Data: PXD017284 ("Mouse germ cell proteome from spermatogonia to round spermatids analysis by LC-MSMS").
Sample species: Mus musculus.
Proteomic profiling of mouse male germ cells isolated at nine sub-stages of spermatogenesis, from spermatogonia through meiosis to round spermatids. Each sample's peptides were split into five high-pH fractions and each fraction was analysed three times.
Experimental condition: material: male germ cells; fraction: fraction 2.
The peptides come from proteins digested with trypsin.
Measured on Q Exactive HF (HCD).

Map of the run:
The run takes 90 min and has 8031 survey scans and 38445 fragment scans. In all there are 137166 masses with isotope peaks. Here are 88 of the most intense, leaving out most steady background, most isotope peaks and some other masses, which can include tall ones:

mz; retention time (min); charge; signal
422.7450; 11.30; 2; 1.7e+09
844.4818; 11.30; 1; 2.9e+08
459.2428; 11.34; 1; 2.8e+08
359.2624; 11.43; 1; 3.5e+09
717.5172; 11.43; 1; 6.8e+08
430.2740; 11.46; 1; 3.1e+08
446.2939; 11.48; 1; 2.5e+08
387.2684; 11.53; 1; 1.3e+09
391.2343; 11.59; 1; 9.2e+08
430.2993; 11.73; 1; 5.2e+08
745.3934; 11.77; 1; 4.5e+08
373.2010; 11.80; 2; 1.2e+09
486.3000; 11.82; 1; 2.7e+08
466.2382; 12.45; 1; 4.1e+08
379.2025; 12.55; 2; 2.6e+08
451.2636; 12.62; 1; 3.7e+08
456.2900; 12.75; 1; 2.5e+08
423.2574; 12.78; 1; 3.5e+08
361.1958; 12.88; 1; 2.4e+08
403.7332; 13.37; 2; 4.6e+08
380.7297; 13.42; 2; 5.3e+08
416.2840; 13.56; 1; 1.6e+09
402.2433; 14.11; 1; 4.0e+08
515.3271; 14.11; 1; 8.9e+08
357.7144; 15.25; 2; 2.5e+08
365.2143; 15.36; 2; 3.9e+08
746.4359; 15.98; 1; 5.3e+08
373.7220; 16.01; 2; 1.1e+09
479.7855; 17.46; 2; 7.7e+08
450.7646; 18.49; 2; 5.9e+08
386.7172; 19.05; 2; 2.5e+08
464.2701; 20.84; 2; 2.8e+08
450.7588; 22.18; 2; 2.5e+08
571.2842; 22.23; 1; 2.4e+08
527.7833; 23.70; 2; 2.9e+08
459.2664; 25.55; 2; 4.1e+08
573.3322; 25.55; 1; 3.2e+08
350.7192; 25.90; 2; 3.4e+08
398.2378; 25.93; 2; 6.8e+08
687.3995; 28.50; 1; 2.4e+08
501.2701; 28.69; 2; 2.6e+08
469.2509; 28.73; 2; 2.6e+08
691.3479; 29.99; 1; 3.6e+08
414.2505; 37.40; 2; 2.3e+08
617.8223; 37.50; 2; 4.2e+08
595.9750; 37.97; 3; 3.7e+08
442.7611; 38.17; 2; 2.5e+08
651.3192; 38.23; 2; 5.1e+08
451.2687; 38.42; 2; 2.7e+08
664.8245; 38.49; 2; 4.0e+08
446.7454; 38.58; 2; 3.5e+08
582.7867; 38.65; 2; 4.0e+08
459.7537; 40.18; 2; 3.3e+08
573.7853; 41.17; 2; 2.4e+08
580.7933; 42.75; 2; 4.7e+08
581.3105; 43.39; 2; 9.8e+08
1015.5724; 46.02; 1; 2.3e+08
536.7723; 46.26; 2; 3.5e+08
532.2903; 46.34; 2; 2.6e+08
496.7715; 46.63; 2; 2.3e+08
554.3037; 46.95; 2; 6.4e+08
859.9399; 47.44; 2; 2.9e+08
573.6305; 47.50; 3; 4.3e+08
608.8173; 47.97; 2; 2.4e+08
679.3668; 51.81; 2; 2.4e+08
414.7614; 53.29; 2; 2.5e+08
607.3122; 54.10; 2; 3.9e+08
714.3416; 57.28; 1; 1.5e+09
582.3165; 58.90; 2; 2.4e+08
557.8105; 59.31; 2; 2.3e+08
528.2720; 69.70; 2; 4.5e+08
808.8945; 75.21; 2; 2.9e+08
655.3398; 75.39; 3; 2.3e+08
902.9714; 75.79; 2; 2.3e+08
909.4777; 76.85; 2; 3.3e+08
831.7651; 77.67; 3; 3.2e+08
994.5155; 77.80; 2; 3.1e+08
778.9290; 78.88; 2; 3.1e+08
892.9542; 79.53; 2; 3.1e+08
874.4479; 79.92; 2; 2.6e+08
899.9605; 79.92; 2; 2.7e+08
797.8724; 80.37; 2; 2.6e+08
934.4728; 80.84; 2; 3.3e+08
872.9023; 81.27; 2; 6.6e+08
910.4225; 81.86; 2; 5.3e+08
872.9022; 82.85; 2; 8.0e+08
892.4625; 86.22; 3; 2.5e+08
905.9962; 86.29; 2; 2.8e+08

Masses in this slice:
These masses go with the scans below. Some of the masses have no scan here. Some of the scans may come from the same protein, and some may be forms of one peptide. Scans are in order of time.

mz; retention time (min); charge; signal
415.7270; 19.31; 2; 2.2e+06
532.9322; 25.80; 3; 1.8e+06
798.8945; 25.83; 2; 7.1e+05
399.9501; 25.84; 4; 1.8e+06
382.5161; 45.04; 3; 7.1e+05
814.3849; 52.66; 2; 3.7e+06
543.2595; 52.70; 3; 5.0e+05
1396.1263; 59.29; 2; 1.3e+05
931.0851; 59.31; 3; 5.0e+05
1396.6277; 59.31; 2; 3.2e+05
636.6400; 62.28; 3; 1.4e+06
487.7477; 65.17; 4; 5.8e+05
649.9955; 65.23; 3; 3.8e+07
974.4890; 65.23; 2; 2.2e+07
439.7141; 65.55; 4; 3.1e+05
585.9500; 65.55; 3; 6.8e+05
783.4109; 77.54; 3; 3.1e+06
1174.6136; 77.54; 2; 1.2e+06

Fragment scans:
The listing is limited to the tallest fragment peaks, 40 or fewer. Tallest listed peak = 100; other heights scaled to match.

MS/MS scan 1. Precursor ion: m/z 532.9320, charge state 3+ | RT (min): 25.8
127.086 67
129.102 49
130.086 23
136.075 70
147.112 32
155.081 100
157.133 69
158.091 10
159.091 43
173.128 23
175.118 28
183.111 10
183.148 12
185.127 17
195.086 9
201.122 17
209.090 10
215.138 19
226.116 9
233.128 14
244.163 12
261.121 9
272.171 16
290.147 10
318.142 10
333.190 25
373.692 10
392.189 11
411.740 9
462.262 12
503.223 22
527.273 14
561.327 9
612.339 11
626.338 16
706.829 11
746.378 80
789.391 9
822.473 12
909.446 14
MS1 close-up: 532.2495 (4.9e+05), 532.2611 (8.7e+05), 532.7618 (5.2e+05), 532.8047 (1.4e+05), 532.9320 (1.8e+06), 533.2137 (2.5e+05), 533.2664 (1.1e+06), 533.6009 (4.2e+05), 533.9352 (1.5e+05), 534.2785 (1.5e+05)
What each peak is: y1 +K at 147.112 | y2 +W at 333.190 | y4 +GH at 527.273 | y5 +V at 626.338 | y6 +Y at 789.391 | y11^2 at 706.829 | b2 +AL at 185.127 | y1-H2O at 129.102 | y1-NH3 at 130.086 | a2 at 157.133 | Imm-Y at 136.075 | Imm-W at 159.091
Candidate: ALNKEDHYVGHWK, confident
Source protein: Alsin (Als2, Q920R0)

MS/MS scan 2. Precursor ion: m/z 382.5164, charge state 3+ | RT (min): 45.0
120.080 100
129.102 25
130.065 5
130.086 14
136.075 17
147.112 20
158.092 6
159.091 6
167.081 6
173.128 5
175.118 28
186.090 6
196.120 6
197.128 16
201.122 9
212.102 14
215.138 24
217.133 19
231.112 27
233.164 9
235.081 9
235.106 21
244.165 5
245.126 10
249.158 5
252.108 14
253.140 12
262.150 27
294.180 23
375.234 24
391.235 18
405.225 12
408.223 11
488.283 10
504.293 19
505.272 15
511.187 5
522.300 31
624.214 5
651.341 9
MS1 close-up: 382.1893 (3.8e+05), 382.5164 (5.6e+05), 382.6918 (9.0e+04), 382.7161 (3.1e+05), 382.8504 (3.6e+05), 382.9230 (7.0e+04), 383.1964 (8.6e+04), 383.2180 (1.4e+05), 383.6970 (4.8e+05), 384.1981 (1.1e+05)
What each peak is: y1 +K at 147.112 | y2 +F at 294.180 | y3 +P at 391.235 | y3^2 at 196.120 | b2 +NH at 252.108 | b5 +N(deam)GS at 511.187 | y1-H2O at 129.102 | y1-NH3 at 130.086 | b2-NH3 at 235.081 | b6-H2O at 624.214 | Imm-F at 120.080
Candidate: NHN(deam)GSMLPFK, fairly confident
Source protein: 1-acyl-sn-glycerol-3-phosphate acyltransferase alpha (Agpat1, O35083)

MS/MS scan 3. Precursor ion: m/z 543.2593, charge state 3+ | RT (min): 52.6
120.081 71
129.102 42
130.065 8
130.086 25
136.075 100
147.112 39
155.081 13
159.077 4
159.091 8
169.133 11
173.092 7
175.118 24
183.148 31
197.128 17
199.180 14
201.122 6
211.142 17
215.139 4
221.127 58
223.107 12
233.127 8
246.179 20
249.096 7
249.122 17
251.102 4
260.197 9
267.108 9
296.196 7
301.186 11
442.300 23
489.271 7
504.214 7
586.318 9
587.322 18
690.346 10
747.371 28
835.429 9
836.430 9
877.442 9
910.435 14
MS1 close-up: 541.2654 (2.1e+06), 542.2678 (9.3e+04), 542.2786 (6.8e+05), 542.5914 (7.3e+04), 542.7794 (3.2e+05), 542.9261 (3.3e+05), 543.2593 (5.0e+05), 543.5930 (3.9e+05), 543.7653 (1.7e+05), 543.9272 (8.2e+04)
What each peak is: y1 +R at 175.118 | y4 +SVQ at 489.271 | y7 +GGS at 690.346 | y8 +G at 747.371 | y9 +Y at 910.435 | b2 +GT at 159.077 | Imm-F at 120.081 | Imm-Y at 136.075
Candidate: GTSDFPLYGGGSSVQR, fairly confident
Source protein: Alsin (Als2, Q920R0)

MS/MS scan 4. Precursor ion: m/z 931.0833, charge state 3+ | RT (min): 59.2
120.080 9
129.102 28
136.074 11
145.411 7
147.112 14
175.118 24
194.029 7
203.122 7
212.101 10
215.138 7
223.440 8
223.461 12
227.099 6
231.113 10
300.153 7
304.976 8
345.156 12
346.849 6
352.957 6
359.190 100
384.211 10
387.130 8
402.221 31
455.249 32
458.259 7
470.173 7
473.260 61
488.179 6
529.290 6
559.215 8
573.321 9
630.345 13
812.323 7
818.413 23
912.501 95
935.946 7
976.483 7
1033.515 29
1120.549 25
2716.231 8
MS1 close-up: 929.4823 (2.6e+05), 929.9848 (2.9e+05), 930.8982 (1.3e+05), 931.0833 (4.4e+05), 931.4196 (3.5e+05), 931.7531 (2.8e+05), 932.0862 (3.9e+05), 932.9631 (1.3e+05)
What each peak is: y1 +K at 147.112 | y5 at 573.321 | y6 +G at 630.345 | y8 +ST at 818.413 | y10 +SA at 976.483 | y11 +G at 1033.515 | y12 +S at 1120.549 | b2 +VM at 231.113 | b3 +N at 345.156 | y1-H2O at 129.102 | y4-H2O at 458.259 | a2 at 203.122 | PC(cam)E internal at 387.130 | PC(cam)ET internal at 488.179 | PC(cam)ETA internal at 559.215 | Imm-F at 120.080 | Imm-Y at 136.074
Candidate: VMNFYSTAPC(cam)ETAAQSGSASTGPESLK, fairly confident
Source protein: Alsin (Als2, Q920R0)

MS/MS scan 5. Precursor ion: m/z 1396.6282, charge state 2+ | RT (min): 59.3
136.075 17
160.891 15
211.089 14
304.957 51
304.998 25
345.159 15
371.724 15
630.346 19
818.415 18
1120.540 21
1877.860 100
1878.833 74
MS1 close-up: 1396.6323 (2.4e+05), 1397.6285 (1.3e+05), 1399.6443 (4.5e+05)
What each peak is: y6 at 630.346 | y8 +ST at 818.415 | y12 at 1120.540 | y19 at 1877.860 | b3 +VMN at 345.159 | Imm-Y at 136.075
Candidate: VMNFYSTAPC(cam)ETAAQSGSASTGPESLK with an M+1 precursor, tentative
Source protein: Alsin (Als2, Q920R0), if the peptide is right

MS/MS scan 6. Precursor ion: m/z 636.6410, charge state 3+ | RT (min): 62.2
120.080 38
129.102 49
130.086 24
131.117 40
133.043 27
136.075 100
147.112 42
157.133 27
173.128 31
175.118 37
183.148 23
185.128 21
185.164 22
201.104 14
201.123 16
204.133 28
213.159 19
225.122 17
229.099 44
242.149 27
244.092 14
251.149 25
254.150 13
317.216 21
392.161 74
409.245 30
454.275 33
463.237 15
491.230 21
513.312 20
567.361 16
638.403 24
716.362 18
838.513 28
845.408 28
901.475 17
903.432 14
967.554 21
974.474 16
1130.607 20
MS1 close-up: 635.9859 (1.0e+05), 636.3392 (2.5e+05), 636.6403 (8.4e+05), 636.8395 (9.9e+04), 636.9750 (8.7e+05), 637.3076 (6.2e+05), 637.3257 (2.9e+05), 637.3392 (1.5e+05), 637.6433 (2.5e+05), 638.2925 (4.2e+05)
What each peak is: y1 +K at 147.112 | y2 +G at 204.133 | y3 +L at 317.216 | y4 +H at 454.275 | y5 +L at 567.361 | y6 +A at 638.403 | y8 +SL at 838.513 | y9 +E at 967.554 | y10 +Y at 1130.607 | b2 +LQ at 242.149 | y1-H2O at 129.102 | y1-NH3 at 130.086 | b2-NH3 at 225.122 | Imm-C(cam) at 133.043 | Imm-Y at 136.075
Candidate: LQDSSSC(cam)YESLALHLGK, confident
Source protein: Alsin (Als2, Q920R0)

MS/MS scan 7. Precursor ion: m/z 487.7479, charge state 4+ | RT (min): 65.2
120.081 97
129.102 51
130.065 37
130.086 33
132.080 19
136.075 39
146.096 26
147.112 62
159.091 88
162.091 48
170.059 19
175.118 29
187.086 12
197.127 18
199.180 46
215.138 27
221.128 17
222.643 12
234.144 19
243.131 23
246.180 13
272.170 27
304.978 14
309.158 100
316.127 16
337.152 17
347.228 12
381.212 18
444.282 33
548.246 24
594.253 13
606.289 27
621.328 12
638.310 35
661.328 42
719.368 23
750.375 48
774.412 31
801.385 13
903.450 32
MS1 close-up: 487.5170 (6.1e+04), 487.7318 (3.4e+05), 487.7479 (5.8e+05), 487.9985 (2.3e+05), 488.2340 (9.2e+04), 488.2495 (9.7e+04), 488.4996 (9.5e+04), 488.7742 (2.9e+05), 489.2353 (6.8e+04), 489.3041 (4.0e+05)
What each peak is: y1 +K at 147.112 | y2 +V at 246.180 | y3 +T at 347.228 | y4 +P at 444.282 | y4^2 at 222.643 | b6 at 606.289 | b7 +L at 719.368 | b14^2 at 801.385 | y1-H2O at 129.102 | y1-NH3 at 130.086 | Imm-F at 120.081 | Imm-W at 159.091
Candidate: KGFSEGLWEIENNPTVK, fairly confident
Source protein: Hepatoma-derived growth factor (Hdgf, P51859)

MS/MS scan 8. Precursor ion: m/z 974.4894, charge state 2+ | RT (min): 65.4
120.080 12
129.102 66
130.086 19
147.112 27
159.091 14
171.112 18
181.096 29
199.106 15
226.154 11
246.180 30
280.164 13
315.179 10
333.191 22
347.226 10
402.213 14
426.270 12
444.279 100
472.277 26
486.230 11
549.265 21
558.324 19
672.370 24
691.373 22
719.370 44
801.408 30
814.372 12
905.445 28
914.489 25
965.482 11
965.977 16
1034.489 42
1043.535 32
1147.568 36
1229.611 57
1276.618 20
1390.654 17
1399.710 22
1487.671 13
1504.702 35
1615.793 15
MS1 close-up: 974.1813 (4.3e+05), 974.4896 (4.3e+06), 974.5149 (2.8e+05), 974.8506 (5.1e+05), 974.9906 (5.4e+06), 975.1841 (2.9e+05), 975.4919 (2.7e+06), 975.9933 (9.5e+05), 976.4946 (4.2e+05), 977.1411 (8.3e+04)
Same neutral mass as scan 7, at another charge and at about the same time. Shared peaks include that scan's b7, y1, y2, y3 and y4.
What each peak is: y1 +K at 147.112 | y2 +V at 246.180 | y3 +T at 347.226 | y4 +P at 444.279 | y5 +N at 558.324 | y6 +N at 672.370 | y7 +E at 801.408 | y8 +I at 914.489 | y9 +E at 1043.535 | y10 +W at 1229.611 | y12 +GL at 1399.710 | y14 +SE at 1615.793 | b3 +KGF at 333.191 | b5 +SE at 549.265 | b7 +GL at 719.370 | b8 +W at 905.445 | b9 +E at 1034.489 | b10 +I at 1147.568 | b11 +E at 1276.618 | b12 +N at 1390.654 | b13 +N at 1504.702 | y1-H2O at 129.102 | y1-NH3 at 130.086 | y4-H2O at 426.270 | b3-H2O at 315.179 | b4-H2O at 402.213 | b13-NH3 at 1487.671 | a7 at 691.373 | precursor-H2O^2 at 965.482 | precursor-NH3^2 at 965.977 | GL internal at 171.112 | PT-H2O internal at 181.096 | PT internal at 199.106 | EGLW internal at 486.230 | Imm-F at 120.080 | Imm-W at 159.091
Candidate: KGFSEGLWEIENNPTVK, confident
Source protein: Hepatoma-derived growth factor (Hdgf, P51859)

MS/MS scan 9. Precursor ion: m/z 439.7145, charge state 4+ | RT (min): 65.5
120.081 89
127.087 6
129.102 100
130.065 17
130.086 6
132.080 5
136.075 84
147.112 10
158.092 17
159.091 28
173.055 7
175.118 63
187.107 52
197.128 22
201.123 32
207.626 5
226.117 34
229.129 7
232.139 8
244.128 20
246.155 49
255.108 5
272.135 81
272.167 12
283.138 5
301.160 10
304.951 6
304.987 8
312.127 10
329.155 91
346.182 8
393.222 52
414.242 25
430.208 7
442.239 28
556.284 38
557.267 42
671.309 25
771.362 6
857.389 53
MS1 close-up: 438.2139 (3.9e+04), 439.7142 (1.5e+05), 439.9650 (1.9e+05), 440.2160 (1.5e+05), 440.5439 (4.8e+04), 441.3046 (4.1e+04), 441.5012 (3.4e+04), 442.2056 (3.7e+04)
What each peak is: y1 +R at 175.118 | y2 +A at 246.155 | y3 +F at 393.222 | y4 +Y at 556.284 | y5 +D at 671.309 | y6 +W at 857.389 | b2 +RN(deam) at 272.135 | b3 +G at 329.155 | b4 +I at 442.239 | b5 +D at 557.267 | b7 +VD at 771.362 | y1-NH3 at 158.092 | y2-NH3 at 229.129 | b2-NH3 at 255.108 | b3-NH3 at 312.127 | a3 at 301.160 | a4 at 414.242 | N(deam)G internal at 173.055 | DK internal at 244.128 | DKW internal at 430.208 | Imm-F at 120.081 | Imm-Y at 136.075 | Imm-W at 159.091
Candidate: RN(deam)GIDVDKWDYFAR, fairly confident
Source protein: Deoxynucleoside triphosphate triphosphohydrolase SAMHD1 (Samhd1, Q60710)

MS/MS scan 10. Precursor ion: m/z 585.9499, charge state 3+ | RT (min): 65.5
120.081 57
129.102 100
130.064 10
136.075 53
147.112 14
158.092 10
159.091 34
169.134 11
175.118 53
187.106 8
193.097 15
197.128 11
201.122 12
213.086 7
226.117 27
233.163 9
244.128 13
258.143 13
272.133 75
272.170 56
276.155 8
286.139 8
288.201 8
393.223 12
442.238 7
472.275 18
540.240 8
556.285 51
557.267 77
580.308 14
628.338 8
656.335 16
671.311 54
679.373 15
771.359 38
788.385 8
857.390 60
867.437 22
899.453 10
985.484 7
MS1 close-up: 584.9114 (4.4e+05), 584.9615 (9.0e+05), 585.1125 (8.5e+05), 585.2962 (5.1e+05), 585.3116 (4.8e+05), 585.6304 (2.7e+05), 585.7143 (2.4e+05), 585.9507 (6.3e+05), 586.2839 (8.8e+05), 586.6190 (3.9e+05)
Same neutral mass as scan 9, in a different charge state and at about the same time. Recurring here: scan 9's b4, b5, b7, y1, y3, y4, y5 and y6.
What each peak is: y1 +R at 175.118 | y3 +FA at 393.223 | y4 +Y at 556.285 | y5 +D at 671.311 | y6 +W at 857.390 | y7 +K at 985.484 | b2 +RN(deam) at 272.133 | b4 +GI at 442.238 | b5 +D at 557.267 | b6 +V at 656.335 | b7 +D at 771.359 | b8 +K at 899.453 | y1-NH3 at 158.092 | b5-NH3 at 540.240 | a6 at 628.338 | DK internal at 244.128 | N(deam)GI internal at 286.139 | Imm-F at 120.081 | Imm-Y at 136.075 | Imm-W at 159.091
Candidate: RN(deam)GIDVDKWDYFAR, fairly confident
Source protein: Deoxynucleoside triphosphate triphosphohydrolase SAMHD1 (Samhd1, Q60710)

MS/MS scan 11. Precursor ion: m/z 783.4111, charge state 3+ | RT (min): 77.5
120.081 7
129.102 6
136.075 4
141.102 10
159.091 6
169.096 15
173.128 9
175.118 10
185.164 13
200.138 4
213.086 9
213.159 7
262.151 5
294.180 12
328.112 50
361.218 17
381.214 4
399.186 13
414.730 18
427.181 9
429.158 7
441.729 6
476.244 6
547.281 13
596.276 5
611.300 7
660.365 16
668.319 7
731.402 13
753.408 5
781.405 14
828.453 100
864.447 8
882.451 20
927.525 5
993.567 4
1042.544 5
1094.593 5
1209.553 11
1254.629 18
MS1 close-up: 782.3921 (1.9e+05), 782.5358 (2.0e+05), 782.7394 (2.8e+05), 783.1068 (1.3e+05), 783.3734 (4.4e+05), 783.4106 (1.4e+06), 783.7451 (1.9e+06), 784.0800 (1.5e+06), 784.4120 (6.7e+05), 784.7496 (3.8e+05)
What each peak is: y1 +R at 175.118 | y3 +SV at 361.218 | y4 +D at 476.244 | y5 +A at 547.281 | y6 +L at 660.365 | y7 +A at 731.402 | y8 +P at 828.453 | y8^2 at 414.730 | y9 +V at 927.525 | y10 +D at 1042.544 | y12 +PD at 1254.629 | b2 +VL at 213.159 | a2 at 185.164 | PA-CO internal at 141.102 | PA internal at 169.096 | PD internal at 213.086 | PPV internal at 294.180 | PDD internal at 328.112 | PPVS internal at 381.214 | PDDV internal at 427.181 | TPDD internal at 429.158 | PPVSTE internal at 611.300
Candidate: VLPPVSTEGLTPDDVPALADSVR, confident
Source protein: 1-acyl-sn-glycerol-3-phosphate acyltransferase alpha (Agpat1, O35083)

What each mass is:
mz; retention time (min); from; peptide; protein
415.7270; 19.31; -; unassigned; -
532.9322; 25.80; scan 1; ALNKEDHYVGHWK; Als2
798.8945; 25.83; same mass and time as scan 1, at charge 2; ALNKEDHYVGHWK; Als2
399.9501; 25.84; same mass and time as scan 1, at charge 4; ALNKEDHYVGHWK; Als2
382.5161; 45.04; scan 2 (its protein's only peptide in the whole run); NHN(deam)GSMLPFK; Agpat1 (rests on one peptide)
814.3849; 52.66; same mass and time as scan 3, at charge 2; GTSDFPLYGGGSSVQR; Als2
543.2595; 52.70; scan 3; GTSDFPLYGGGSSVQR; Als2
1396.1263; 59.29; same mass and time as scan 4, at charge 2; VMNFYSTAPC(cam)ETAAQSGSASTGPESLK; Als2
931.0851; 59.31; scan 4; VMNFYSTAPC(cam)ETAAQSGSASTGPESLK; Als2
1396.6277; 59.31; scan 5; VMNFYSTAPC(cam)ETAAQSGSASTGPESLK with an M+1 precursor (uncertain); Als2, if the peptide is right
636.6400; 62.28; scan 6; LQDSSSC(cam)YESLALHLGK; Als2
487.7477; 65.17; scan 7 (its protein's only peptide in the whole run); KGFSEGLWEIENNPTVK; Hdgf (rests on one peptide)
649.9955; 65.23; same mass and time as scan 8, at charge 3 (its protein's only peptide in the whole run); KGFSEGLWEIENNPTVK; Hdgf (rests on one peptide)
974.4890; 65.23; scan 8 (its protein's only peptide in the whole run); KGFSEGLWEIENNPTVK; Hdgf (rests on one peptide)
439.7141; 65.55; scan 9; RN(deam)GIDVDKWDYFAR; Samhd1
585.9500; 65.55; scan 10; RN(deam)GIDVDKWDYFAR; Samhd1
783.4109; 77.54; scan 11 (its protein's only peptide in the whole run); VLPPVSTEGLTPDDVPALADSVR; Agpat1 (rests on one peptide)
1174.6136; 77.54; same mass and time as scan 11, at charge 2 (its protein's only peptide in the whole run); VLPPVSTEGLTPDDVPALADSVR; Agpat1 (rests on one peptide)

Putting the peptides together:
- Scans 1, 3, 4 and 6: 4 peptides of Alsin (Als2, Q920R0). These scans cover residues 415-441, 862-878, 1004-1019 and 1087-1099 of its 1651 residues. Scan 5 may belong here too.
- Scans 2 and 11: 2 peptides of 1-acyl-sn-glycerol-3-phosphate acyltransferase alpha (Agpat1, O35083). These scans cover residues 179-188 and 231-253 of its 285 residues.